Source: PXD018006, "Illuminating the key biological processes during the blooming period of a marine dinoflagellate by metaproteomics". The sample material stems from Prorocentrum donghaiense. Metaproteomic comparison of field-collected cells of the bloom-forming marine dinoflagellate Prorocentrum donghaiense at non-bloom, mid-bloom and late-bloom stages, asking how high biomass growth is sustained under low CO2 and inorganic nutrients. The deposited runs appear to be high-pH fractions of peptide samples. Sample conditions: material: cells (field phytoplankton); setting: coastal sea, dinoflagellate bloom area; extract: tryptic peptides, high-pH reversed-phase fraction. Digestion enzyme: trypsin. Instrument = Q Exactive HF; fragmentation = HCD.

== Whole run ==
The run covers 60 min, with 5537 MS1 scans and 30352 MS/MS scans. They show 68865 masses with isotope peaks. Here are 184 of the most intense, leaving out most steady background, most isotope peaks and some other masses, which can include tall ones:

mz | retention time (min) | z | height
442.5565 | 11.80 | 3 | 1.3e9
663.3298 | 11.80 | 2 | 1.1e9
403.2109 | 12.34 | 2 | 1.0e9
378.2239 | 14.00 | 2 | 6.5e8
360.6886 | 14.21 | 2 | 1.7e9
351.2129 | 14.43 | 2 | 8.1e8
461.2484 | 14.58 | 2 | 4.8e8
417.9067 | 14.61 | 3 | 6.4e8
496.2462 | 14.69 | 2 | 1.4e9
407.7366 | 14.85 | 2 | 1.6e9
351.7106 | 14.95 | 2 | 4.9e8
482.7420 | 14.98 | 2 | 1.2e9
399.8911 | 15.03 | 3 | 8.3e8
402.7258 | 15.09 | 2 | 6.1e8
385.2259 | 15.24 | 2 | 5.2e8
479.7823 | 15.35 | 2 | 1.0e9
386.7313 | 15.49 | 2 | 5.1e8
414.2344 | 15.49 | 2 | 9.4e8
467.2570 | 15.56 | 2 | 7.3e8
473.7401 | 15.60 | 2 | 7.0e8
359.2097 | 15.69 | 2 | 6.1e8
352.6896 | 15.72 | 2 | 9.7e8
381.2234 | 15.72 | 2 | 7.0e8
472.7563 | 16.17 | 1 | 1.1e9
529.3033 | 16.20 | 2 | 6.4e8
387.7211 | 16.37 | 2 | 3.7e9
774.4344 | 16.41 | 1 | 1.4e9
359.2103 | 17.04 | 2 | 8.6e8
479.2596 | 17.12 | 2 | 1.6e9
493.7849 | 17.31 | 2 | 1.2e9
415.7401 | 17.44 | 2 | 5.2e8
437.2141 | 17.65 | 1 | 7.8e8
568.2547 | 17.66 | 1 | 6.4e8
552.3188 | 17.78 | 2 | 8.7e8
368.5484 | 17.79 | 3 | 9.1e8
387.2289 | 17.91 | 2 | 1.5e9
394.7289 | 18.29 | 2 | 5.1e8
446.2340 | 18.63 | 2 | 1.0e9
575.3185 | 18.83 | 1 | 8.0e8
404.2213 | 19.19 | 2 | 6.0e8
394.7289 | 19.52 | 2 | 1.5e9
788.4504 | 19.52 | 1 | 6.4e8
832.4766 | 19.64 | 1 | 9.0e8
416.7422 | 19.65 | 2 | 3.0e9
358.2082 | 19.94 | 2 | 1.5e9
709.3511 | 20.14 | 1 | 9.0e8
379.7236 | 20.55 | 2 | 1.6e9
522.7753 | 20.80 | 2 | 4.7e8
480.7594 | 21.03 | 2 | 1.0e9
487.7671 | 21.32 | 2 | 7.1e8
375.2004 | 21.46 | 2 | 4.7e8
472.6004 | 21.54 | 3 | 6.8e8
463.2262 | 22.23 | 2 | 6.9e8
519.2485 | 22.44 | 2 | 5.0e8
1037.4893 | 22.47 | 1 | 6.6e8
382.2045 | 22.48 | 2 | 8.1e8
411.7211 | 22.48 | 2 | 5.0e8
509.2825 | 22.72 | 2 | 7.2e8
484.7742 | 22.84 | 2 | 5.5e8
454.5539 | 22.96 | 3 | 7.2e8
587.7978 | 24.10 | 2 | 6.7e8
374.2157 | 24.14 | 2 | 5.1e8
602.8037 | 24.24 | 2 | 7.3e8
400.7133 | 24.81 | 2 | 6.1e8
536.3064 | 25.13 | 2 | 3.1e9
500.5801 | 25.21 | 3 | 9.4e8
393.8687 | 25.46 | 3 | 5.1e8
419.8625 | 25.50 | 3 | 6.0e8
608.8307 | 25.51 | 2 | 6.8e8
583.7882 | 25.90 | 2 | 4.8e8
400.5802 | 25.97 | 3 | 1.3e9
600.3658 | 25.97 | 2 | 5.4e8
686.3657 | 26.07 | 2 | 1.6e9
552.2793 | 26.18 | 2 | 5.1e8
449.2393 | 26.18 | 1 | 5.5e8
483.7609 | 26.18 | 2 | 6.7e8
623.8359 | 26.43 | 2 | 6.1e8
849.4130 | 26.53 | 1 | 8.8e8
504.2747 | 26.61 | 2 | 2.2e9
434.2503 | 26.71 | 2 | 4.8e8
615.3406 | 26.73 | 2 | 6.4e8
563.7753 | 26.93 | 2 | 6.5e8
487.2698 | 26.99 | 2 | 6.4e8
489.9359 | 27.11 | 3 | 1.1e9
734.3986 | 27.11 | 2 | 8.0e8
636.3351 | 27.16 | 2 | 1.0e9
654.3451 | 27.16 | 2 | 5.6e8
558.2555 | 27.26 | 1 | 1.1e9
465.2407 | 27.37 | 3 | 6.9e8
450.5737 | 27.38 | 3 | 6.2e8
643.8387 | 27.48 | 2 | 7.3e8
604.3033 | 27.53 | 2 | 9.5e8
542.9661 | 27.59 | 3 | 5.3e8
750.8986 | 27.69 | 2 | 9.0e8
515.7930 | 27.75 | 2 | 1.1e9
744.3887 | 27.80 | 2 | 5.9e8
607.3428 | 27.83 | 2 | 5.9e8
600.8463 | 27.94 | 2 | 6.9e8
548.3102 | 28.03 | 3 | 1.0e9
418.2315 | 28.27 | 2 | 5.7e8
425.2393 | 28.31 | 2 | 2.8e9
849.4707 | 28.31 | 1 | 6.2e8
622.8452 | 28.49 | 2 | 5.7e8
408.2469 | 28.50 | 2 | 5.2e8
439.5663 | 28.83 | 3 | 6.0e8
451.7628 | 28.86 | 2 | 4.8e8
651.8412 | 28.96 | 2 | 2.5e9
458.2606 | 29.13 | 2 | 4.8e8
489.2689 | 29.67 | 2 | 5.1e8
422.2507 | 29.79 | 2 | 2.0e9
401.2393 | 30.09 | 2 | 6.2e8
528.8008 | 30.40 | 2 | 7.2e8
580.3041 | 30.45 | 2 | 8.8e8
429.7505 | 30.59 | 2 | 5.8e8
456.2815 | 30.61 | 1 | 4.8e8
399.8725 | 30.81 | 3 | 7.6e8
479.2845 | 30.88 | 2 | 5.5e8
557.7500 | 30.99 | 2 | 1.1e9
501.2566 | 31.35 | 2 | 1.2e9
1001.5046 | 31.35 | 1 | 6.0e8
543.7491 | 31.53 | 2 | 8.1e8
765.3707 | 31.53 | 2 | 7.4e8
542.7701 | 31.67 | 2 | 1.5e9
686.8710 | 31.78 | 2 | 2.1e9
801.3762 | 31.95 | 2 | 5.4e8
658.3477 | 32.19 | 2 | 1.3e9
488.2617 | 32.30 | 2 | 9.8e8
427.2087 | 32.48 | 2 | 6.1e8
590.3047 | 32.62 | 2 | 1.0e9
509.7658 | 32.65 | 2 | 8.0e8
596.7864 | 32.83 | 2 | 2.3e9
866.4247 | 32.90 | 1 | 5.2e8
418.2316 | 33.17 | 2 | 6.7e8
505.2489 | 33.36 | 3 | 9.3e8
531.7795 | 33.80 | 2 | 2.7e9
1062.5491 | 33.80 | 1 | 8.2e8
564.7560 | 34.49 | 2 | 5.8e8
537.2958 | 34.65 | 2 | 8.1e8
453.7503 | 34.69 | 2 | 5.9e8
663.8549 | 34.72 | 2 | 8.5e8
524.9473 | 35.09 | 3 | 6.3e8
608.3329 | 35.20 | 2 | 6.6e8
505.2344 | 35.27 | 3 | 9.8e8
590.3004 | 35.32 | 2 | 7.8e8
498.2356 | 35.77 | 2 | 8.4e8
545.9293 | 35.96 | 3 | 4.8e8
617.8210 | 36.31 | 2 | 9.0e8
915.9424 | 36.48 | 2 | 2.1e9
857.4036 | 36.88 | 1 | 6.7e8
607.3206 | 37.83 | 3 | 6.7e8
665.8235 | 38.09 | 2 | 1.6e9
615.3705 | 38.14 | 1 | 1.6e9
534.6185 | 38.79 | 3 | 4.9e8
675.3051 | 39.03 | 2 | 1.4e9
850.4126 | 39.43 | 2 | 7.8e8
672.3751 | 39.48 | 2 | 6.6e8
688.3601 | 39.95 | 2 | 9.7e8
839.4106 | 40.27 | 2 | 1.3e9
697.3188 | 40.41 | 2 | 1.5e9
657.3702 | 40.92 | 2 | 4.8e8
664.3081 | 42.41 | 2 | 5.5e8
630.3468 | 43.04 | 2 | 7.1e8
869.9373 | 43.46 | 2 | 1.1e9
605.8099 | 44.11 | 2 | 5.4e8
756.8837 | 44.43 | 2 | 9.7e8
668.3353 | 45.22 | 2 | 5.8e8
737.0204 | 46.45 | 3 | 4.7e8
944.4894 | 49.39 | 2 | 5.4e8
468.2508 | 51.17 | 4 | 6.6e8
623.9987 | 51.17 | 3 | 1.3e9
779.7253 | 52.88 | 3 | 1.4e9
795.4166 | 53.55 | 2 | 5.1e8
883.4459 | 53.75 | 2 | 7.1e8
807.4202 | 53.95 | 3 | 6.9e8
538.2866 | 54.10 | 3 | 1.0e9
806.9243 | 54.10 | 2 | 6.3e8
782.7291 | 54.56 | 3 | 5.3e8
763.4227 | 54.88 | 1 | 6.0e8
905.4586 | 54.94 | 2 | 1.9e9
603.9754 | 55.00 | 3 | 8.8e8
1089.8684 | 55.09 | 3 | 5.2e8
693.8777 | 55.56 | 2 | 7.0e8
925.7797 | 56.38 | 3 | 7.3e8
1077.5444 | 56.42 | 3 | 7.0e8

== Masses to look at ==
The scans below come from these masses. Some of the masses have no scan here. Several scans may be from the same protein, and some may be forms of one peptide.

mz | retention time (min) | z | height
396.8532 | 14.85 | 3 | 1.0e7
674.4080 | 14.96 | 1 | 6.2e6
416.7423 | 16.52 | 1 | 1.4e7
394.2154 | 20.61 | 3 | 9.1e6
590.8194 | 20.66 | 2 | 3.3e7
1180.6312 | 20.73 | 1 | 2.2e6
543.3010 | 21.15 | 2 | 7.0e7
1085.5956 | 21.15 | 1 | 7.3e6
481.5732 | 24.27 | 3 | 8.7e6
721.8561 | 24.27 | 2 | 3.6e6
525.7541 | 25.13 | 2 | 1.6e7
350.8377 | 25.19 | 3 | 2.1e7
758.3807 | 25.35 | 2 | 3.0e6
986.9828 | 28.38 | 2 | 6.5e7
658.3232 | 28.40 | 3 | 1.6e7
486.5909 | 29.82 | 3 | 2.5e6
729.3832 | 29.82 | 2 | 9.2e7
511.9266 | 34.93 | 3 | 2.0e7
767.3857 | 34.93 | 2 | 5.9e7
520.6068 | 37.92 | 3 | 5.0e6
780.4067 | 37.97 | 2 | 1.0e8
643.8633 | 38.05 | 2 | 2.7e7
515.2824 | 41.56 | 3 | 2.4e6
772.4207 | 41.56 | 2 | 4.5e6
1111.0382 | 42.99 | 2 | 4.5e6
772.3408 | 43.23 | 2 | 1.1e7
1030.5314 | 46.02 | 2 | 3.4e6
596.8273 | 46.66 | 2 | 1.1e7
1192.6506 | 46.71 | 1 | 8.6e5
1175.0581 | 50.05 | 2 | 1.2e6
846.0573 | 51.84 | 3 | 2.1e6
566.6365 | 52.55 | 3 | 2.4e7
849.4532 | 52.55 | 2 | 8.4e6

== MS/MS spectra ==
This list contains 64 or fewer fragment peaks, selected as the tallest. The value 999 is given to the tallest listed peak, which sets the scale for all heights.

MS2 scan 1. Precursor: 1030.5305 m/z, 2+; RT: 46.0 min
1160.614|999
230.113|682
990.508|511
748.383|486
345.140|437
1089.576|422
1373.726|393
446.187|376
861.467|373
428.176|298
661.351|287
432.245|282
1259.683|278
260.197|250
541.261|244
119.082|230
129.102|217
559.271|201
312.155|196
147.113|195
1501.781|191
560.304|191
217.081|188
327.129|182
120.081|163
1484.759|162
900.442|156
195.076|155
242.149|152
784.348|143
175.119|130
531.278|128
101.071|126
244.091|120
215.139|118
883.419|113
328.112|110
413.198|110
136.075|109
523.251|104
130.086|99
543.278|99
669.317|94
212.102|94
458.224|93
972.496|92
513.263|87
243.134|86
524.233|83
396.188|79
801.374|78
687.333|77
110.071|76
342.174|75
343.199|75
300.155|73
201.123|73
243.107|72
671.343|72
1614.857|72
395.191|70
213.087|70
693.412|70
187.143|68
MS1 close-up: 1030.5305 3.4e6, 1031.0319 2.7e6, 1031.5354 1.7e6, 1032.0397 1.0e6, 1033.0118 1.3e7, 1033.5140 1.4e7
Fragment ions:
147.113	y1 +K
260.197	y2 +L
432.245	y4 +GD
560.304	y5 +Q
661.351	y6 +T
748.383	y7 +S
861.467	y8 +L
990.508	y9 +E
1089.576	y10 +V
1160.614	y11 +A
1259.683	y12 +V
1373.726	y13 +N
1501.781	y14 +Q
1614.857	y15 +L
230.113	b2 +TQ
345.140	b3 +D
446.187	b4 +T
559.271	b5 +L
687.333	b6 +Q
801.374	b7 +N
900.442	b8 +V
129.102	y1-H2O
130.086	y1-NH3
543.278	y5-NH3
972.496	y9-H2O
1484.759	y14-NH3
212.102	b2-H2O
213.087	b2-NH3
327.129	b3-H2O
328.112	b3-NH3
428.176	b4-H2O
541.261	b5-H2O
669.317	b6-H2O
784.348	b7-NH3
883.419	b8-NH3
531.278	a5
187.143	int(TL-CO)
201.123	int(LS)
215.139	int(TL)
217.081	int(DT)
242.149	int(LQ)
243.107	int(QN)
243.134	int(EL)
244.091	int(QD)
300.155	int(AVE)
342.174	int(QNV)
343.199	int(TLQ)
458.224	int(QDTL)
101.071	immonium Q
Best match: TQDTLQNVAVELSTQGDLK, probability 99%

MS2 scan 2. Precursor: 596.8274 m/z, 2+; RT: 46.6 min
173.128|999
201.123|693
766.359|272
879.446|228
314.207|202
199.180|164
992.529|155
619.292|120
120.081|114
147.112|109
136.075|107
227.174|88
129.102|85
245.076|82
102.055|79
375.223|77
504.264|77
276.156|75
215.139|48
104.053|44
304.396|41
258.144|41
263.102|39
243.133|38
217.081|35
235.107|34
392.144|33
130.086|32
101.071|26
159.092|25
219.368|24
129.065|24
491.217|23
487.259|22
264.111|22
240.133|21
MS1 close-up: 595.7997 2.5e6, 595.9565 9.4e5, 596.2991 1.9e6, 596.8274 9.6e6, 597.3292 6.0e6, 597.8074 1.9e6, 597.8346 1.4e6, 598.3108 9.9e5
Fragment ions:
147.112	y1 +K
276.156	y2 +E
375.223	y3 +V
504.264	y4 +E
619.292	y5 +D
766.359	y6 +F
879.446	y7 +L
992.529	y8 +L
201.123	b2 +SL
314.207	b3 +L
129.102	y1-H2O
130.086	y1-NH3
258.144	y2-H2O
173.128	a2
199.180	int(LL-CO)
217.081	int(DE-CO)
227.174	int(LL)
235.107	int(FD-CO)
245.076	int(DE)
263.102	int(FD)
392.144	int(FDE)
102.055	immonium E
120.081	immonium F
Best match: SLLLFDEVEK, probability 99%

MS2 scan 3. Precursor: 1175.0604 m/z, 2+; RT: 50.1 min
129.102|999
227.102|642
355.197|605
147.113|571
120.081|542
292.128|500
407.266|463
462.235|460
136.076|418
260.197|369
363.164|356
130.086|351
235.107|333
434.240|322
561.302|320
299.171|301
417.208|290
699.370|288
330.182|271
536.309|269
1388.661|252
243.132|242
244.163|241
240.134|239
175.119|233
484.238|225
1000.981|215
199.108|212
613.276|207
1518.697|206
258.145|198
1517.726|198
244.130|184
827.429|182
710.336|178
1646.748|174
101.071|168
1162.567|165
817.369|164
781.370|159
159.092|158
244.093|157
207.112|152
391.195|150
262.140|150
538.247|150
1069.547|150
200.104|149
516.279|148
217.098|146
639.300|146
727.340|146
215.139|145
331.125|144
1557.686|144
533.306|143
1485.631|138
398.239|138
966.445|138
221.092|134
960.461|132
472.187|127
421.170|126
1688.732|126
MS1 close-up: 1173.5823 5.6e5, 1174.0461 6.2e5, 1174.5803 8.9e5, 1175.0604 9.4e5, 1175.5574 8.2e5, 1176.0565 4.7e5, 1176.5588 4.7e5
Fragment ions:
147.113	y1 +K
262.140	y2 +D
538.247	y4 +FE
639.300	y5 +T
710.336	y6 +A
781.370	y7 +A
966.445	y9 +GQ
1485.631	y13
221.092	b2 +YG
292.128	b3 +A
363.164	b4 +A
462.235	b5 +V
561.302	b6 +V
129.102	y1-H2O
130.086	y1-NH3
244.130	y2-H2O
434.240	a5
533.306	a6
200.104	int(GAA)
299.171	int(GAAV)
330.182	int(VVM)
391.195	int(AATF)
101.071	immonium Q
120.081	immonium F
136.076	immonium Y
Best match: YGAAVVVMAFDEQGQAATFEDK at M+2, probability 85%

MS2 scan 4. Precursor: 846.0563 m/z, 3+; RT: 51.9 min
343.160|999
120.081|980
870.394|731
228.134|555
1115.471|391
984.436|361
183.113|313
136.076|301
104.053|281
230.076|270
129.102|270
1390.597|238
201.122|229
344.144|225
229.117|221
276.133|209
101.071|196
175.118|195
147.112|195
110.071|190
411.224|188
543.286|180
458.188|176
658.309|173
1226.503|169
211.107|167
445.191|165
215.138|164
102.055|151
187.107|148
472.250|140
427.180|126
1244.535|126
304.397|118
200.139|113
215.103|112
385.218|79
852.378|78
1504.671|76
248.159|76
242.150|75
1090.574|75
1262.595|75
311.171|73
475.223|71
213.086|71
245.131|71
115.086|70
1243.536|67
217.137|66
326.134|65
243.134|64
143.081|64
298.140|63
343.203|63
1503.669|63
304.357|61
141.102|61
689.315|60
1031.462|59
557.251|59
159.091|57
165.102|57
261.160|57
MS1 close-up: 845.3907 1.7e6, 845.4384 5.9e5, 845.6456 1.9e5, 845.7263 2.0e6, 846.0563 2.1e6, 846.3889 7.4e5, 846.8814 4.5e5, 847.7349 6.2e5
Fragment ions:
147.112	y1 +K
248.159	y2 +T
385.218	y3 +H
472.250	y4 +S
543.286	y5 +A
658.309	y6 +D
870.394	y8 +PD
984.436	y9 +N
1115.471	y10 +M
1243.536	y11 +Q
1390.597	y12 +F
1503.669	y13 +L
228.134	b2 +IN
343.160	b3 +D
1031.462	b9
129.102	y1-H2O
852.378	y8-H2O
427.180	y8-NH3++
1226.503	y11-NH3
211.107	b2-NH3
326.134	b3-NH3
200.139	a2
187.107	int(DV-CO)
201.122	int(DI-CO)
213.086	int(PD)
215.103	int(DV)
217.137	int(ML-CO)
229.117	int(DI)
230.076	int(ND)
245.131	int(ML)
261.160	int(LF)
276.133	int(FQ)
344.144	int(DID)
445.191	int(DVET)
458.188	int(NDID)
475.223	int(ETML)
101.071	immonium Q
102.055	immonium E
104.053	immonium M
110.071	immonium H
120.081	immonium F
1244.535	y11 isotope
1504.671	y13 isotope
Best match: INDIDVETMLFQMNPDDASHTK at M+2, probability 99%

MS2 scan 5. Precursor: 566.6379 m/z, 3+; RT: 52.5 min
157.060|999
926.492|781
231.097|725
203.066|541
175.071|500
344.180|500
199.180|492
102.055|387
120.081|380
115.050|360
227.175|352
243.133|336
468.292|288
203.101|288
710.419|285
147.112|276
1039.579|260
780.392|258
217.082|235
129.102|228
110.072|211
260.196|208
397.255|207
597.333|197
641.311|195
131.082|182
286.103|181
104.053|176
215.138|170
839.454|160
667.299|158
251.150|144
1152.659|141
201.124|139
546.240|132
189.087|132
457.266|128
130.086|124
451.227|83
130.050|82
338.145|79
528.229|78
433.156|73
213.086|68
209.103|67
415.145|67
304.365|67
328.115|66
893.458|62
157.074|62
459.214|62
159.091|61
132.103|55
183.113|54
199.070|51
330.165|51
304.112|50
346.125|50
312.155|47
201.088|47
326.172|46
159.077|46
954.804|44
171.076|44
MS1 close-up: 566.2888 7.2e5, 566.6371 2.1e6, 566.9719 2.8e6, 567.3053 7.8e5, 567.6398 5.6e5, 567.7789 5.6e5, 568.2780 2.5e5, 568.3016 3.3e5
Fragment ions:
147.112	y1 +K
260.196	y2 +I
397.255	y3 +H
468.292	y4 +A
597.333	y5 +E
710.419	y6 +L
839.454	y7 +E
926.492	y8 +S
1039.579	y9 +I
1152.659	y10 +L
203.066	b2 +SD
304.112	b3 +T
433.156	b4 +E
546.240	b5 +L
129.102	y1-H2O
130.086	y1-NH3
286.103	b3-H2O
415.145	b4-H2O
528.229	b5-H2O
641.311	b6-H2O
175.071	a2
312.155	int(ISE-H2O)
326.172	int(TEL-H2O)
328.115	int(DTE-H2O)
330.165	int(ISE)
338.145	int(EAH)
344.180	int(TEL)
346.125	int(DTE)
451.227	int(LEAH)
457.266	int(TELL)
102.055	immonium E
110.072	immonium H
Best match: SDTELLISELEAHIK, probability 99%

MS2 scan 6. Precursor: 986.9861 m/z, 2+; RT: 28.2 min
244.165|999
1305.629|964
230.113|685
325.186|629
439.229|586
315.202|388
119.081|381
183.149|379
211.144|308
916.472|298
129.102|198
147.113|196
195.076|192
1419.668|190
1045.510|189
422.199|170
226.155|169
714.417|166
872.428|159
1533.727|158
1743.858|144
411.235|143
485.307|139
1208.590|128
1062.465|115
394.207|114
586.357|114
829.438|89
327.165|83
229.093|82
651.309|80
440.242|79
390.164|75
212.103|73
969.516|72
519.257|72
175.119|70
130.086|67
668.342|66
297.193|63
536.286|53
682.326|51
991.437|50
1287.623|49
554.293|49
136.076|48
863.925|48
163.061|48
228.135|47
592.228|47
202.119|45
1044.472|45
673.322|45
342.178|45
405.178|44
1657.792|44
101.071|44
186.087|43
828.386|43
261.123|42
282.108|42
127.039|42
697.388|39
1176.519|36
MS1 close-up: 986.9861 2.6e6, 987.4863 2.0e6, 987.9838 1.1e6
Fragment ions:
147.113	y1 +K
244.165	y2 +P
315.202	y3 +A
485.307	y5 +GL
586.357	y6 +T
714.417	y7 +Q
829.438	y8 +D
916.472	y9 +S
1045.510	y10 +E
1208.590	y11 +Y
1305.629	y12 +P
1419.668	y13 +N
1533.727	y14 +N
1743.858	y16 +PL
872.428	y16++
230.113	b2 +TQ
327.165	b3 +P
554.293	b5 +LN
668.342	b6 +N
129.102	y1-H2O
130.086	y1-NH3
226.155	y2-H2O
297.193	y3-H2O
697.388	y7-NH3
1287.623	y12-H2O
863.925	y16-NH3++
212.103	b2-H2O
536.286	b5-H2O
651.309	b6-NH3
202.119	a2
183.149	int(PL-CO)
211.144	int(PL)
228.135	int(LN)
229.093	int(NN)
261.123	int(PY)
325.186	int(PLN)
342.178	int(LNN)
390.164	int(PYE)
439.229	int(PLNN)
592.228	int(PYESD)
101.071	immonium Q
136.076	immonium Y
Best match: TQPLNNPYESDQTGLAPK, probability 99%

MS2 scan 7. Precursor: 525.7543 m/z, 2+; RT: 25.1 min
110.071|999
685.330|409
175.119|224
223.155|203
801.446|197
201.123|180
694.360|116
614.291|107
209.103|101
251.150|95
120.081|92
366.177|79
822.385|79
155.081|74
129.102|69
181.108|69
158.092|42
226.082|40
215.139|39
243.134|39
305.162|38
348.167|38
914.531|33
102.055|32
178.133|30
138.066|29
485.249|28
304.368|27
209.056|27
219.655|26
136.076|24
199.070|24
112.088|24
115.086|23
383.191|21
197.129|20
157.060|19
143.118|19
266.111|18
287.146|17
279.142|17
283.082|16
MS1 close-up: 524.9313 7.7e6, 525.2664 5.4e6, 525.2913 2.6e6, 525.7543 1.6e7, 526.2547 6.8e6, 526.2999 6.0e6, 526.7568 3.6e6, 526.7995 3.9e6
Fragment ions:
175.119	y1 +R
485.249	y3 +YF
614.291	y4 +E
685.330	y5 +A
822.385	y6 +H
366.177	b3 +DIH
158.092	y1-NH3
305.162	y2-NH3
348.167	b3-H2O
201.123	a2
181.108	int(HA-CO)
209.103	int(HA)
223.155	int(IH-CO)
251.150	int(IH)
102.055	immonium E
110.071	immonium H
112.088	immonium R-NH3
120.081	immonium F
136.076	immonium Y
Best match: DIHAEYFR, probability 98%

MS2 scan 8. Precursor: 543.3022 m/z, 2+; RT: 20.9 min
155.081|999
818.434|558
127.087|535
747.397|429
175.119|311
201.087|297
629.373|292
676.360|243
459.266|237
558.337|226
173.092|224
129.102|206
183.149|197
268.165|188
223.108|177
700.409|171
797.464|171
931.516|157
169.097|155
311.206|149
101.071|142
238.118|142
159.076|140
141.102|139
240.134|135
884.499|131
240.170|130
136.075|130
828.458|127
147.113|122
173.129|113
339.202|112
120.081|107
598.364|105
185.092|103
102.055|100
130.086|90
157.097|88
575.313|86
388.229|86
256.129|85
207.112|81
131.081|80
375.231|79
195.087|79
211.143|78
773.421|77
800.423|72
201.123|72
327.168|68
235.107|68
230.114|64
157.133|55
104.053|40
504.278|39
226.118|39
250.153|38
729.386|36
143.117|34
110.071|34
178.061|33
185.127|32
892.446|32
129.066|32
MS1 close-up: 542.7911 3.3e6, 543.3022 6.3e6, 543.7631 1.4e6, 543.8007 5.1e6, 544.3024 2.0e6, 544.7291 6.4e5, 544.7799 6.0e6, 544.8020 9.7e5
Fragment ions:
175.119	y1 +R
375.231	y3 +TV
504.278	y4 +E
575.313	y5 +A
676.360	y6 +T
747.397	y7 +A
818.434	y8 +A
931.516	y9 +I
155.081	b2 +GP
268.165	b3 +I
339.202	b4 +A
729.386	y7-H2O
800.423	y8-H2O
250.153	b3-H2O
127.087	a2
240.170	a3
311.206	a4
157.133	int(IA-CO)
173.092	int(AT)
173.129	int(TV-CO)
183.149	int(PI-CO)
185.127	int(IA)
201.087	int(AE)
201.123	int(TV)
211.143	int(PI)
102.055	immonium E
Best match: GPIAATAETVR, probability 99%

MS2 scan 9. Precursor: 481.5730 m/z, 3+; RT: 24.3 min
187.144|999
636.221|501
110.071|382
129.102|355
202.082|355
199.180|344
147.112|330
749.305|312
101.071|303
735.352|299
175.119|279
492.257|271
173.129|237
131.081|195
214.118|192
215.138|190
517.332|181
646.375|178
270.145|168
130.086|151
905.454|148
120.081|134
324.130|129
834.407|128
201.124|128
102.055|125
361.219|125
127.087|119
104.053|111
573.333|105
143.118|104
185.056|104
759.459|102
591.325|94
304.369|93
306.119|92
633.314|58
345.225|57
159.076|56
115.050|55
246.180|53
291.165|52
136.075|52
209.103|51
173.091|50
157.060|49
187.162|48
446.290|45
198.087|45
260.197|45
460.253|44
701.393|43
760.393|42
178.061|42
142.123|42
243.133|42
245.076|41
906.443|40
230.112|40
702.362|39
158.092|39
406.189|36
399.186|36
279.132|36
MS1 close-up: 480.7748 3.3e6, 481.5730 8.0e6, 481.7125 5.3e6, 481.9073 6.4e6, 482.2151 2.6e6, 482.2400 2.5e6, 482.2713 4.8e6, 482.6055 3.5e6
Fragment ions:
175.119	y1 +R
361.219	y3 +SV
492.257	y4 +M
591.325	y5 +V
834.407	y7 +DQ
905.454	y8 +A
215.138	b2 +TL
158.092	y1-NH3
702.362	y6-NH3
187.144	a2
306.119	int(EGH-H2O)
324.130	int(EGH)
101.071	immonium Q
102.055	immonium E
104.053	immonium M
110.071	immonium H
Best match: TLEGHADQVMSVR, probability 95%

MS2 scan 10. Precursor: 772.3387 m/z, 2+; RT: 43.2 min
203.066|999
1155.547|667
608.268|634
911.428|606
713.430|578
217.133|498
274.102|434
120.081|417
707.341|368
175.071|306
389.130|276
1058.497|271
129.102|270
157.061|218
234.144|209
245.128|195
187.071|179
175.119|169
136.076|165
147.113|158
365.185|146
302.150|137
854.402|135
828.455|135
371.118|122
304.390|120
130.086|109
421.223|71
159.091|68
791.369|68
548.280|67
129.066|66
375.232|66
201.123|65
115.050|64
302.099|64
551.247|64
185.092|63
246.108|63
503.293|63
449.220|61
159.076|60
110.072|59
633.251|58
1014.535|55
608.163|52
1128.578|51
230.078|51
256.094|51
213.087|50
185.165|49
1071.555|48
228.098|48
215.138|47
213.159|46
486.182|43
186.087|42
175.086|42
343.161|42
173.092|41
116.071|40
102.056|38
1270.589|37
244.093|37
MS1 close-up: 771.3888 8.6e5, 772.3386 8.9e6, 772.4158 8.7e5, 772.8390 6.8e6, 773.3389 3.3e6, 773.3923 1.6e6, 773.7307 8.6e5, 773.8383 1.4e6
Fragment ions:
147.113	y1 +K
234.144	y2 +S
365.185	y3 +M
551.247	y5 +GE
608.268	y6 +G
707.341	y7 +V
854.402	y8 +F
911.428	y9 +G
1058.497	y10 +F
1155.547	y11 +P
203.066	b2 +SD
274.102	b3 +A
389.130	b4 +D
486.182	b5 +P
633.251	b6 +F
129.102	y1-H2O
130.086	y1-NH3
256.094	b3-H2O
371.118	b4-H2O
175.071	a2
246.108	a3
115.050	int(GG)
159.076	int(DA-CO)
185.092	int(DP-CO)
187.071	int(DA)
213.087	int(DP)
217.133	int(PF-CO)
244.093	int(GGE)
245.128	int(PF)
302.099	int(DAD)
302.150	int(PFG)
343.161	int(VGGE)
449.220	int(PFGF)
102.056	immonium E
120.081	immonium F
Best match: SDADPFGFVGGEMSK, probability 99%

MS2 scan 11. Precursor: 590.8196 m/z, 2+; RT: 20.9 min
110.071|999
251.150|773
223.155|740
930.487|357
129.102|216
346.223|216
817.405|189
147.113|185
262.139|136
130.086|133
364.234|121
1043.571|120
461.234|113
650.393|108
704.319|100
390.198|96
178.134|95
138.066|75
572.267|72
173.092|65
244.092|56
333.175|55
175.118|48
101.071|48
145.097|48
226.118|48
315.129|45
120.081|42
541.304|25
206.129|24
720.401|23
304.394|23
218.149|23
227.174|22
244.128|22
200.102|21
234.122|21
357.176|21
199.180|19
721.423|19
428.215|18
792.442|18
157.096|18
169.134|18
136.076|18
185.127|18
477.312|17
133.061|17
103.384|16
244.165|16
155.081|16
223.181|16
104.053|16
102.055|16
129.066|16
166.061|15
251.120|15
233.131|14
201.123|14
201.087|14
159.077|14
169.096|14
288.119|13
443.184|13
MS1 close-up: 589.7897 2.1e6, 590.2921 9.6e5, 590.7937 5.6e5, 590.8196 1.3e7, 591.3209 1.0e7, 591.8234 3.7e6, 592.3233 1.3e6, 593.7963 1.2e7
Fragment ions:
147.113	y1 +K
262.139	y2 +D
333.175	y3 +A
390.198	y4 +G
461.234	y5 +A
704.319	y7 +DQ
817.405	y8 +L
930.487	y9 +I
1043.571	y10 +L
251.150	b2 +HL
364.234	b3 +I
477.312	b4 +L
720.401	b6 +DQ
129.102	y1-H2O
130.086	y1-NH3
244.128	y2-H2O
572.267	y6-NH3
346.223	b3-H2O
223.155	a2
129.066	int(AG)
199.180	int(LI-CO)
200.102	int(QA)
227.174	int(LI)
244.092	int(DQ)
315.129	int(DQA)
357.176	int(LDQ)
428.215	int(LDQA)
101.071	immonium Q
110.071	immonium H
Best match: HLILDQAGADK, probability 99%

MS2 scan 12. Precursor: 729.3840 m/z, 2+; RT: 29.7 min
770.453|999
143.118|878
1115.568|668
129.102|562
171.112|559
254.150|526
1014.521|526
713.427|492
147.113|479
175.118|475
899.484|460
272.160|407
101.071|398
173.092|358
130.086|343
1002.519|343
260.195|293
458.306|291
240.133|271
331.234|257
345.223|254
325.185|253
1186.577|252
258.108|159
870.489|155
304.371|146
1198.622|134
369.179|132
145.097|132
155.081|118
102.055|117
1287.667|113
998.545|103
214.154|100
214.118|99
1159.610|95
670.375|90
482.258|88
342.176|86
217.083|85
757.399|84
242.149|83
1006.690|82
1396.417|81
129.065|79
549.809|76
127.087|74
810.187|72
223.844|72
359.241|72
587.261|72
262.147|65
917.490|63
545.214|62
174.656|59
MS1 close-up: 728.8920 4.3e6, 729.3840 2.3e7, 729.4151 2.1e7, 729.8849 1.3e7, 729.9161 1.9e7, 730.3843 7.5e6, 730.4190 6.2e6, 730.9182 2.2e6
Fragment ions:
175.118	y1 +R
345.223	y3 +GI
458.306	y4 +I
713.427	y7 +PGT
770.453	y8 +G
899.484	y9 +E
1014.521	y10 +D
1115.568	y11 +T
171.112	b2 +GI
272.160	b3 +T
254.150	b3-H2O
325.185	b4-H2O
143.118	a2
127.087	int(GP-CO)
145.097	int(TA-CO)
155.081	int(GP)
173.092	int(TA)
217.083	int(TD)
102.055	immonium E
Best match: GITATDEGPGTIGIR, probability 99%

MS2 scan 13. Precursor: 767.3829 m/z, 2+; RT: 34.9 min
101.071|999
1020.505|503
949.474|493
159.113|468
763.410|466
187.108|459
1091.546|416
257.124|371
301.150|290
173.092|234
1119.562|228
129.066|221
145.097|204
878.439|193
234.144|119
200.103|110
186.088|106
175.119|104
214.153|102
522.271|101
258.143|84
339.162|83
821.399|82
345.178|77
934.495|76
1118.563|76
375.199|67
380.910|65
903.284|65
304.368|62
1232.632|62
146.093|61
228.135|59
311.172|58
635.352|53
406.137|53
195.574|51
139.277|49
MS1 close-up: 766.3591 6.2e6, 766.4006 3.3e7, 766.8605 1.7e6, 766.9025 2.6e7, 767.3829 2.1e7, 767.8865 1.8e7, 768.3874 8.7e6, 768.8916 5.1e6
Fragment ions:
175.119	y1 +R
375.199	y3 +AE
522.271	y4 +F
635.352	y5 +L
763.410	y7 +GA
878.439	y8 +D
949.474	y9 +A
1020.505	y10 +A
1091.546	y11 +A
187.108	b2 +SV
258.143	b3 +A
159.113	a2
129.066	int(AG)
186.088	int(GQ)
200.103	int(QA)
228.135	int(VAG)
257.124	int(AGQ)
101.071	immonium Q
Best match: SVAGQAAADGALFAER, probability 99%

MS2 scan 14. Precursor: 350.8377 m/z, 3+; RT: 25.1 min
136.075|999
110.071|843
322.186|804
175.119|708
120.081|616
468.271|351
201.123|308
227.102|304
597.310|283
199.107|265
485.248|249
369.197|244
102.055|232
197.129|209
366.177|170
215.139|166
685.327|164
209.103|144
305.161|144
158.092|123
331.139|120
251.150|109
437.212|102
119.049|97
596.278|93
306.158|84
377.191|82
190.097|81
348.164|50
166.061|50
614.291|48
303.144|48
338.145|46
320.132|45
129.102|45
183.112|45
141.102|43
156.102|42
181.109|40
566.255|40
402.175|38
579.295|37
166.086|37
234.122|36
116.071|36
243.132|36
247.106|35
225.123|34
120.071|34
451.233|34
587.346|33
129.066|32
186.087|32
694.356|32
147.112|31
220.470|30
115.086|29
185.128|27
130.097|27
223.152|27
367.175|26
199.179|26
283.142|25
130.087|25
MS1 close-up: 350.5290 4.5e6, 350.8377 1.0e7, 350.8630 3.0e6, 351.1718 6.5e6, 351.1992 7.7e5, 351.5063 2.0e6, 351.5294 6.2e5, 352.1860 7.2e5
Same neutral mass as scan 7, at another charge and at about the same time. The peaks in common include scan 7's b3, y1, y3, y4 and y5.
Fragment ions:
175.119	y1 +R
322.186	y2 +F
485.248	y3 +Y
243.132	y3++
614.291	y4 +E
685.327	y5 +A
366.177	b3 +DIH
437.212	b4 +A
566.255	b5 +E
158.092	y1-NH3
305.161	y2-NH3
596.278	y4-H2O
348.164	b3-H2O
201.123	a2
181.109	int(HA-CO)
209.103	int(HA)
251.150	int(IH)
320.132	int(HAE-H2O)
338.145	int(HAE)
102.055	immonium E
110.071	immonium H
120.081	immonium F
136.075	immonium Y
Best match: DIHAEYFR, probability 98%

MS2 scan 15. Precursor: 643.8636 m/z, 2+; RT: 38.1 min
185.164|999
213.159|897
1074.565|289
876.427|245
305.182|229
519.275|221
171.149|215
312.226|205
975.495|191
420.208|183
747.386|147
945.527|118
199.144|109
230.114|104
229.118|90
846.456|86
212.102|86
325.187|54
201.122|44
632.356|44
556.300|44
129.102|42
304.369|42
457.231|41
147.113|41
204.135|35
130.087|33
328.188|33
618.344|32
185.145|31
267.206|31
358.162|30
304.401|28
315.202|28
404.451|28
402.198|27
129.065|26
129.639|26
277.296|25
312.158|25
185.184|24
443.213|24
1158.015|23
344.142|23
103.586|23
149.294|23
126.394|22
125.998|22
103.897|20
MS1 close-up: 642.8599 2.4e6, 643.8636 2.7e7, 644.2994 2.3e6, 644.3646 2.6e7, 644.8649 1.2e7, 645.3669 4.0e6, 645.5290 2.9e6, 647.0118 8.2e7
Fragment ions:
147.113	y1 +K
204.135	y2 +G
305.182	y3 +T
420.208	y4 +D
519.275	y5 +V
632.356	y6 +I
747.386	y7 +D
876.427	y8 +E
975.495	y9 +V
1074.565	y10 +V
213.159	b2 +VI
312.226	b3 +V
129.102	y1-H2O
130.087	y1-NH3
402.198	y4-H2O
185.164	a2
171.149	int(VV-CO)
199.144	int(VV)
201.122	int(VE-CO)
229.118	int(VE)
328.188	int(VVE)
344.142	int(VED)
358.162	int(EDI)
443.213	int(VVED)
457.231	int(VEDI)
Best match: VIVVEDIVDTGK, probability 99%

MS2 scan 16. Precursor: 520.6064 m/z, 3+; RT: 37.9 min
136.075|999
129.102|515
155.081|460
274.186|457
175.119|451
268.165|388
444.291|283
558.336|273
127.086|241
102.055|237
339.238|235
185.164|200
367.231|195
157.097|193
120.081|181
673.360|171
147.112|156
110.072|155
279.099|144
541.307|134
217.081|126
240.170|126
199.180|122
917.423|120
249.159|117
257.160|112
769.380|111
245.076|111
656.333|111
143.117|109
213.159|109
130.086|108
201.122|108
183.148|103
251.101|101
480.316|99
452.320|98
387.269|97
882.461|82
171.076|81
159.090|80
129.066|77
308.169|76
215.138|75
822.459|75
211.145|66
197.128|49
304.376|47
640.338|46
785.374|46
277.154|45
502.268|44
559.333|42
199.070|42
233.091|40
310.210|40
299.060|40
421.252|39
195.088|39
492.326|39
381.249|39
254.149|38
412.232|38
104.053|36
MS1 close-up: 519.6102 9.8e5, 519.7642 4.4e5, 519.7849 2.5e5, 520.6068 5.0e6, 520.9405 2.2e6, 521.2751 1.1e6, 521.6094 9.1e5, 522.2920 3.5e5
Fragment ions:
175.119	y1 +R
274.186	y2 +V
387.269	y3 +I
444.291	y4 +G
558.336	y5 +N
673.360	y6 +D
917.423	y8 +DE
155.081	b2 +GP
268.165	b3 +L
367.231	b4 +V
480.316	b5 +I
257.160	y2-NH3
541.307	y5-NH3
656.333	y6-NH3
785.374	y7-NH3
127.086	a2
240.170	a3
339.238	a4
452.320	a5
183.148	int(PL-CO)
185.164	int(LV-CO)
211.145	int(PL)
213.159	int(LV)
217.081	int(DE-CO)
245.076	int(DE)
249.159	int(IY-CO)
251.101	int(YD-CO)
277.154	int(IY)
279.099	int(YD)
310.210	int(PLV)
102.055	immonium E
136.075	immonium Y
Best match: GPLVIYDEDNGIVR, probability 99%

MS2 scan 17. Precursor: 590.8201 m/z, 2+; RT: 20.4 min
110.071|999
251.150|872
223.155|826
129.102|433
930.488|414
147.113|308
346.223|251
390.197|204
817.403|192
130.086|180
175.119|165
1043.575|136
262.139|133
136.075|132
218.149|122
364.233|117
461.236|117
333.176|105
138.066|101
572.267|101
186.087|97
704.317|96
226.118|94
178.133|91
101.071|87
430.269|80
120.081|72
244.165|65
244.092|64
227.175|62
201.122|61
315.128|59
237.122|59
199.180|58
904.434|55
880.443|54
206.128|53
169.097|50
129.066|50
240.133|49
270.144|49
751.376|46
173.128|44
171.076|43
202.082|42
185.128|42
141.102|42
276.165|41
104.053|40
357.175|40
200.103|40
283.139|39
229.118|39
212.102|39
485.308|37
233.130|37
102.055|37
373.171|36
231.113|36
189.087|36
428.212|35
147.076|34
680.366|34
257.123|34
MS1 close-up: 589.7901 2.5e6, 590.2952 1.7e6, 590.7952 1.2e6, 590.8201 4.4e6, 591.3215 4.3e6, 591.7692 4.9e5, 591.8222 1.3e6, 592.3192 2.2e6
Same precursor as scan 11. The peaks in common include scan 11's y2, y3, y4, y5, y7, y8, y9 and y10.
Fragment ions:
147.113	y1 +K
262.139	y2 +D
333.176	y3 +A
390.197	y4 +G
461.236	y5 +A
704.317	y7 +DQ
817.403	y8 +L
930.488	y9 +I
1043.575	y10 +L
251.150	b2 +HL
364.233	b3 +I
129.102	y1-H2O
130.086	y1-NH3
373.171	y4-NH3
572.267	y6-NH3
346.223	b3-H2O
223.155	a2
129.066	int(AG)
199.180	int(LI-CO)
200.103	int(QA)
201.122	int(LD-CO)
227.175	int(LI)
229.118	int(LD)
244.092	int(DQ)
257.123	int(QAG)
315.128	int(DQA)
357.175	int(LDQ)
428.212	int(LDQA)
101.071	immonium Q
110.071	immonium H
Best match: HLILDQAGADK, probability 99%

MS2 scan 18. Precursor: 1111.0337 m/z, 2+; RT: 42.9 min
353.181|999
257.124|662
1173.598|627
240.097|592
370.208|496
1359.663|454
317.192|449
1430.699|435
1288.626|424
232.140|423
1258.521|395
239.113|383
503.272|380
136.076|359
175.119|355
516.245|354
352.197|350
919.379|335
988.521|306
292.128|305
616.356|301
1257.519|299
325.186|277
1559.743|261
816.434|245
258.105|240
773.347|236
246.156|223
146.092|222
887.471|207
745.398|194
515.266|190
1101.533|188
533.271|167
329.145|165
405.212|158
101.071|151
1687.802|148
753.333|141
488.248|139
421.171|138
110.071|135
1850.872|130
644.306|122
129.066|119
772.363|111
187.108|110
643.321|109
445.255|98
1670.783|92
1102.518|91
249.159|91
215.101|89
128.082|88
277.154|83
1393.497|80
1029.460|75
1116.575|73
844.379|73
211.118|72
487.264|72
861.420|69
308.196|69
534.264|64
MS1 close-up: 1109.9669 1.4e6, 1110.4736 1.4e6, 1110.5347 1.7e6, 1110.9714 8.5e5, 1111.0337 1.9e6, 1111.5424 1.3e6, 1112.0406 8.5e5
Fragment ions:
175.119	y1 +R
246.156	y2 +A
317.192	y3 +A
503.272	y4 +W
616.356	y5 +L
745.398	y6 +E
816.434	y7 +A
887.471	y8 +A
988.521	y9 +T
1116.575	y10 +Q
1173.598	y11 +G
1288.626	y12 +D
1359.663	y13 +A
1430.699	y14 +A
1559.743	y15 +E
1687.802	y16 +Q
1850.872	y17 +Y
257.124	b2 +QQ
370.208	b3 +L
533.271	b4 +Y
1670.783	y16-NH3
239.113	b2-H2O
240.097	b2-NH3
352.197	b3-H2O
353.181	b3-NH3
515.266	b4-H2O
516.245	b4-NH3
643.321	b5-H2O
644.306	b5-NH3
772.363	b6-H2O
773.347	b6-NH3
844.379	b7-NH3
1029.460	b9-H2O
101.071	a1
1101.533	precursor-H2O++
249.159	int(LY-CO)
277.154	int(LY)
292.128	int(YQ)
329.145	int(QEA)
405.212	int(QLY)
421.171	int(YQE)
136.076	immonium Y
Best match: QQLYQEAADGQTAAELWAAR at M+1, probability 99%

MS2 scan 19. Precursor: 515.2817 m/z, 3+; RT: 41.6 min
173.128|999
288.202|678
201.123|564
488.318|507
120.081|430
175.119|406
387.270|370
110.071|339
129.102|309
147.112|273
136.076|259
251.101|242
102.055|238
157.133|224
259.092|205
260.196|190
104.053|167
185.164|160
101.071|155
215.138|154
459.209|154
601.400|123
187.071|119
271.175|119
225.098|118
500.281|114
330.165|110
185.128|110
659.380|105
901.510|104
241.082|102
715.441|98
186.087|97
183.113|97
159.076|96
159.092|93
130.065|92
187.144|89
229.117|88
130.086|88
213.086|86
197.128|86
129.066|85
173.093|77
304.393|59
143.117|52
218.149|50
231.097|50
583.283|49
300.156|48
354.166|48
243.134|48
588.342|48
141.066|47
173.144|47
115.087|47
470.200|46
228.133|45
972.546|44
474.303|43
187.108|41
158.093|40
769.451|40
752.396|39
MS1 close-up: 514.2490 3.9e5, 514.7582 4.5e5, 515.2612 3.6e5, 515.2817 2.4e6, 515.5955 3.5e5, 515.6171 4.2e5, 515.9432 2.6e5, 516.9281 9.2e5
Fragment ions:
175.119	y1 +R
288.202	y2 +L
387.270	y3 +V
488.318	y4 +T
601.400	y5 +L
715.441	y6 +N
901.510	y8 +DA
972.546	y9 +A
201.123	b2 +TV
330.165	b3 +E
459.209	b4 +E
158.093	y1-NH3
271.175	y2-NH3
769.451	y7-NH3
183.113	b2-H2O
173.128	a2
157.133	int(IA-CO)
159.076	int(AD-CO)
185.128	int(IA)
186.087	int(AN)
187.071	int(AD)
187.144	int(LT-CO)
197.128	int(LT-H2O)
215.138	int(LT)
228.133	int(NL)
229.117	int(VE)
231.097	int(EE-CO)
241.082	int(EE-H2O)
243.134	int(EI)
259.092	int(EE)
300.156	int(IAD)
102.055	immonium E
Best match: TVEEIADANLTVLR, probability 99%

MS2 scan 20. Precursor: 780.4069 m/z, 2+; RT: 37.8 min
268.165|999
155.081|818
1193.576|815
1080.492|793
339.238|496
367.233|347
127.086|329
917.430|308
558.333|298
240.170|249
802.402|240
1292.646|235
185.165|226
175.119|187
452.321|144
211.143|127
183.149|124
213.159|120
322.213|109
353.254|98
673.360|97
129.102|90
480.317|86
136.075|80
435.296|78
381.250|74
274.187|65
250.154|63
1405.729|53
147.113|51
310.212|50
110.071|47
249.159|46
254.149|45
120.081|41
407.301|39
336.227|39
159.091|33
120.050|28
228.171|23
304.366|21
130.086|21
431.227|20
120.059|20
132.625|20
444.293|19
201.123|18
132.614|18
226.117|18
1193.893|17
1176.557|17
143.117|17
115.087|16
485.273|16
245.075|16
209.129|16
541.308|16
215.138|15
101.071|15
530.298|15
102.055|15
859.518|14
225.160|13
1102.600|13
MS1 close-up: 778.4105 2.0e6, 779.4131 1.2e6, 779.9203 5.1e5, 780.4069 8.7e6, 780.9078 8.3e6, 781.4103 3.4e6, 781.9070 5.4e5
The same neutral mass as scan 16, at another charge and at about the same time. The peaks in common include that scan's b4, b5, y1, y2, y4, y5, y6 and y8.
Fragment ions:
175.119	y1 +R
274.187	y2 +V
444.293	y4 +GI
558.333	y5 +N
673.360	y6 +D
802.402	y7 +E
917.430	y8 +D
1080.492	y9 +Y
1193.576	y10 +I
1292.646	y11 +V
1405.729	y12 +L
155.081	b2 +GP
268.165	b3 +L
367.233	b4 +V
480.317	b5 +I
541.308	y5-NH3
1176.557	y10-NH3
250.154	b3-H2O
127.086	a2
240.170	a3
339.238	a4
452.321	a5
183.149	int(PL-CO)
185.165	int(LV-CO)
211.143	int(PL)
213.159	int(LV)
245.075	int(DE)
310.212	int(PLV)
102.055	immonium E
136.075	immonium Y
Best match: GPLVIYDEDNGIVR, probability 99%

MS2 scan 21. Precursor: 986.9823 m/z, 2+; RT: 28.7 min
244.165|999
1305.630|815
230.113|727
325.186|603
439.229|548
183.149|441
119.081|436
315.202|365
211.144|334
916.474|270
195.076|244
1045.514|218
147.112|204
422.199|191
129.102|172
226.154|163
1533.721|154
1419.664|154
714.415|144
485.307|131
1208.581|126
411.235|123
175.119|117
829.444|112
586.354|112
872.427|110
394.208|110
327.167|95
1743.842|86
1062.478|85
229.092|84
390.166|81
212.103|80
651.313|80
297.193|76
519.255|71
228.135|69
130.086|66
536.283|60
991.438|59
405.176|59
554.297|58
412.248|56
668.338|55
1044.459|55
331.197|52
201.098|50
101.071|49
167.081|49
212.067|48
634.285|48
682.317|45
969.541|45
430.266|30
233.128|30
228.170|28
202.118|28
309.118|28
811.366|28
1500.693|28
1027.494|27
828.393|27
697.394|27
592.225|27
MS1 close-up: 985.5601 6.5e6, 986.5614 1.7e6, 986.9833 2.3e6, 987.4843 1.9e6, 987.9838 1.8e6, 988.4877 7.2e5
Same precursor as scan 6. Recurring here: scan 6's y9, y10, y11, y12, y13, y14, y16 and y16++.
Fragment ions:
147.112	y1 +K
244.165	y2 +P
315.202	y3 +A
485.307	y5 +GL
586.354	y6 +T
714.415	y7 +Q
829.444	y8 +D
916.474	y9 +S
1045.514	y10 +E
1208.581	y11 +Y
1305.630	y12 +P
1419.664	y13 +N
1533.721	y14 +N
1743.842	y16 +PL
872.427	y16++
230.113	b2 +TQ
327.167	b3 +P
554.297	b5 +LN
668.338	b6 +N
129.102	y1-H2O
130.086	y1-NH3
226.154	y2-H2O
297.193	y3-H2O
697.394	y7-NH3
1027.494	y10-H2O
212.103	b2-H2O
536.283	b5-H2O
651.313	b6-NH3
202.118	a2
183.149	int(PL-CO)
201.098	int(NN-CO)
211.144	int(PL)
228.135	int(LN)
229.092	int(NN)
325.186	int(PLN)
390.166	int(PYE)
439.229	int(PLNN)
592.225	int(PYESD)
101.071	immonium Q
Best match: TQPLNNPYESDQTGLAPK, probability 99%

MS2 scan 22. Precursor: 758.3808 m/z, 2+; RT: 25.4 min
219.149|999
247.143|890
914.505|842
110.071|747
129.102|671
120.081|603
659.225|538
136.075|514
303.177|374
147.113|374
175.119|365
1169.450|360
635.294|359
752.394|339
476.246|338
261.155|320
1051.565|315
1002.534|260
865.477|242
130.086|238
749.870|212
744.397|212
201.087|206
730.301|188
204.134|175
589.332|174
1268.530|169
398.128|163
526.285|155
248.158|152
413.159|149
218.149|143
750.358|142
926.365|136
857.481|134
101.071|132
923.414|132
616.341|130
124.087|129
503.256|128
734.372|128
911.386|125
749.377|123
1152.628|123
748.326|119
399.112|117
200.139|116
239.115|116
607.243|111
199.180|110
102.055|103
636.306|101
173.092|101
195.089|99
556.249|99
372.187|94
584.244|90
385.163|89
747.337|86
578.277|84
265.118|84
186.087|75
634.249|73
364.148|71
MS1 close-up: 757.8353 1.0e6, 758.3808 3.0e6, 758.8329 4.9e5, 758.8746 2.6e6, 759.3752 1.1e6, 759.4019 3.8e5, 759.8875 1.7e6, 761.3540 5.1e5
Fragment ions:
175.119	y1 +R
303.177	y2 +Q
503.256	y4 +AE
616.341	y5 +L
744.397	y6 +Q
857.481	y7 +L
914.505	y8 +G
1051.565	y9 +H
526.285	y9++
201.087	b2 +EA
364.148	b3 +Y
584.244	b5-H2O
102.055	a1
173.092	a2
749.377	precursor-H2O++
749.870	precursor-NH3++
101.071	immonium Q
110.071	immonium H
136.075	immonium Y
Best match: EAYTHGLQLAEQR, probability 99%

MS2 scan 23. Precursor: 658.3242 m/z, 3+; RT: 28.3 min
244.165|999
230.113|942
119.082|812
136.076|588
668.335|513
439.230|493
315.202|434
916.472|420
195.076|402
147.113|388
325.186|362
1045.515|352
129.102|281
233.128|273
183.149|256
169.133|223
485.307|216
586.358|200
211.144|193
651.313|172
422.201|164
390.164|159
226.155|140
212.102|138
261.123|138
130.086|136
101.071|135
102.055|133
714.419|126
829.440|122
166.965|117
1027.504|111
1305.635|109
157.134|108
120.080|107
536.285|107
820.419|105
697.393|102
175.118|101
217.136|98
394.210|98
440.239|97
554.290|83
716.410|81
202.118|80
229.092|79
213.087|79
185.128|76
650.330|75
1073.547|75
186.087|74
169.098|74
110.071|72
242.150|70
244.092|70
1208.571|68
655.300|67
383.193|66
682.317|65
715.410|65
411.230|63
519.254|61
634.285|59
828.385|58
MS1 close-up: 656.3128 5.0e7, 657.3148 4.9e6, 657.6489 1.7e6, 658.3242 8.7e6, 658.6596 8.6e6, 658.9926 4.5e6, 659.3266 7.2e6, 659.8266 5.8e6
Same neutral mass as scan 21, in a different charge state and at about the same time. Shared peaks include that scan's y5, y6, y7, y8, y9, y10, y11 and y12.
Fragment ions:
147.113	y1 +K
244.165	y2 +P
315.202	y3 +A
485.307	y5 +GL
586.358	y6 +T
714.419	y7 +Q
829.440	y8 +D
916.472	y9 +S
1045.515	y10 +E
1208.571	y11 +Y
1305.635	y12 +P
230.113	b2 +TQ
554.290	b5 +PLN
668.335	b6 +N
129.102	y1-H2O
130.086	y1-NH3
226.155	y2-H2O
697.393	y7-NH3
1027.504	y10-H2O
212.102	b2-H2O
213.087	b2-NH3
536.285	b5-H2O
650.330	b6-H2O
651.313	b6-NH3
202.118	a2
157.134	int(LA-CO)
169.098	int(AP)
183.149	int(PL-CO)
185.128	int(LA)
211.144	int(PL)
229.092	int(NN)
233.128	int(PY-CO)
242.150	int(GLA)
244.092	int(DQ)
261.123	int(PY)
325.186	int(PLN)
390.164	int(PYE)
439.230	int(PLNN)
101.071	immonium Q
102.055	immonium E
136.076	immonium Y
Best match: TQPLNNPYESDQTGLAPK, probability 99%

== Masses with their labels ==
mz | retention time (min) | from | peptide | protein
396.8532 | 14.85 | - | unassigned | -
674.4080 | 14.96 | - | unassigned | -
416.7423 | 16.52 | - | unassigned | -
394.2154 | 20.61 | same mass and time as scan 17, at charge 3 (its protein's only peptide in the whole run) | HLILDQAGADK | Protein kinase domain-containing protein (A0ABN9VHE1) (rests on one peptide)
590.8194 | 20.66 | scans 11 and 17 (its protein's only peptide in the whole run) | HLILDQAGADK | Protein kinase domain-containing protein (A0ABN9VHE1) (rests on one peptide)
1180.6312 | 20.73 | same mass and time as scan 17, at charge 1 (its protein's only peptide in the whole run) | HLILDQAGADK | Protein kinase domain-containing protein (A0ABN9VHE1) (rests on one peptide)
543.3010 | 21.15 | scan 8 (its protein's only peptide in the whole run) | GPIAATAETVR | Uncharacterized protein (A0ABN9U972) (rests on one peptide)
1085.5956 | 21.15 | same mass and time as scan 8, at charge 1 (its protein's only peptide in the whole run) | GPIAATAETVR | Uncharacterized protein (A0ABN9U972) (rests on one peptide)
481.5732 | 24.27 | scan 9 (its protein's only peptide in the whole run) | TLEGHADQVMSVR | Guanine nucleotide-binding protein subunit beta-like protein (A0ABN9QZ86) (rests on one peptide)
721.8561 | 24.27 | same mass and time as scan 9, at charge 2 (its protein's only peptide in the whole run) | TLEGHADQVMSVR | Guanine nucleotide-binding protein subunit beta-like protein (A0ABN9QZ86) (rests on one peptide)
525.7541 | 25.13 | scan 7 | DIHAEYFR | methionine synthase (A0ABN9V5N9)
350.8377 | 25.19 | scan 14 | DIHAEYFR | methionine synthase (A0ABN9V5N9)
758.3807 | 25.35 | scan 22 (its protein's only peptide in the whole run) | EAYTHGLQLAEQR | Tetratricopeptide repeat protein (A0ABN9TH19) (rests on one peptide)
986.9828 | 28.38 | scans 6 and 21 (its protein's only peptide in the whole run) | TQPLNNPYESDQTGLAPK | Small ribosomal subunit protein uS4 N-terminal domain-containing protein (A0ABN9TD07) (rests on one peptide)
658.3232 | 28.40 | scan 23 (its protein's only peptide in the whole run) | TQPLNNPYESDQTGLAPK | Small ribosomal subunit protein uS4 N-terminal domain-containing protein (A0ABN9TD07) (rests on one peptide)
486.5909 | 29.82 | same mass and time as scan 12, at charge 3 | GITATDEGPGTIGIR | fructose-bisphosphate aldolase (A0ABN9UAY1)
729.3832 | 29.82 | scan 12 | GITATDEGPGTIGIR | fructose-bisphosphate aldolase (A0ABN9UAY1)
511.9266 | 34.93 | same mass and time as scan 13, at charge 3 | SVAGQAAADGALFAER | Coatomer beta subunit C-terminal domain-containing protein (A0ABN9TPX8)
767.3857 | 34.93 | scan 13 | SVAGQAAADGALFAER | Coatomer beta subunit C-terminal domain-containing protein (A0ABN9TPX8)
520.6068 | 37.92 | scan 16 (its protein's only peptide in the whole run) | GPLVIYDEDNGIVR | Large ribosomal subunit protein uL4 C-terminal domain-containing protein (A0ABN9TIZ3) (rests on one peptide)
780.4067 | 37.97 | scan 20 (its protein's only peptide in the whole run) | GPLVIYDEDNGIVR | Large ribosomal subunit protein uL4 C-terminal domain-containing protein (A0ABN9TIZ3) (rests on one peptide)
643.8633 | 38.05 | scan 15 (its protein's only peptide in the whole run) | VIVVEDIVDTGK | hypoxanthine phosphoribosyltransferase (A0ABN9QH43) (rests on one peptide)
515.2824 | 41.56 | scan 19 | TVEEIADANLTVLR | fructose-bisphosphate aldolase (A0ABN9UAY1)
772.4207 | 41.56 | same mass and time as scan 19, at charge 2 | TVEEIADANLTVLR | fructose-bisphosphate aldolase (A0ABN9UAY1)
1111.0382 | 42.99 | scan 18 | QQLYQEAADGQTAAELWAAR at M+1 | Clp R domain-containing protein (A0ABN9YAV7)
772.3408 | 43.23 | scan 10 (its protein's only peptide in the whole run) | SDADPFGFVGGEMSK | Uncharacterized protein (A0ABN9R8R7) (rests on one peptide)
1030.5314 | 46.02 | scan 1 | TQDTLQNVAVELSTQGDLK | Coatomer beta subunit C-terminal domain-containing protein (A0ABN9TPX8)
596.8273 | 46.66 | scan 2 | SLLLFDEVEK | a variant or close relative of Clp R domain-containing protein (A0ABN9YAV7)
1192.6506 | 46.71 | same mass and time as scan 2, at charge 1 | SLLLFDEVEK | a variant or close relative of Clp R domain-containing protein (A0ABN9YAV7)
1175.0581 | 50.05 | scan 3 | YGAAVVVMAFDEQGQAATFEDK at M+2 | methionine synthase (A0ABN9V5N9)
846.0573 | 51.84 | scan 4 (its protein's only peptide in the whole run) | INDIDVETMLFQMNPDDASHTK at M+2 | Protein kinase domain-containing protein (A0ABN9VHE1) (rests on one peptide)
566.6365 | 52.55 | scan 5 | SDTELLISELEAHIK | Uncharacterized protein (A0ABN9WQN4)
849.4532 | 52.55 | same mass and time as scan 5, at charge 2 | SDTELLISELEAHIK | Uncharacterized protein (A0ABN9WQN4)

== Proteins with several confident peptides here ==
- Scans 1 and 13: 2 peptides of Coatomer beta subunit C-terminal domain-containing protein (PCOR1329_LOCUS41124, A0ABN9TPX8, Prorocentrum cordatum). These scans cover residues 223-238 and 275-293 of its 1962 residues.
- Scans 2 and 18: 2 peptides of Clp R domain-containing protein (PCOR1329_LOCUS84172, A0ABN9YAV7, Prorocentrum cordatum) or of its close relatives.
- Scans 3, 7 and 14: 2 peptides of methionine synthase (PCOR1329_LOCUS54712, A0ABN9V5N9, Prorocentrum cordatum). These scans cover residues 148-155 and 2018-2039 of its 2797 residues.
- Scans 4, 11 and 17: 2 peptides of Protein kinase domain-containing protein (PCOR1329_LOCUS57454, A0ABN9VHE1, Prorocentrum cordatum). These scans cover residues 145-155 and 363-384 of its 578 residues.
- Scans 12 and 19: 2 peptides of fructose-bisphosphate aldolase (PCOR1329_LOCUS46870, A0ABN9UAY1, Prorocentrum cordatum). These scans cover residues 114-128 and 330-343 of its 491 residues.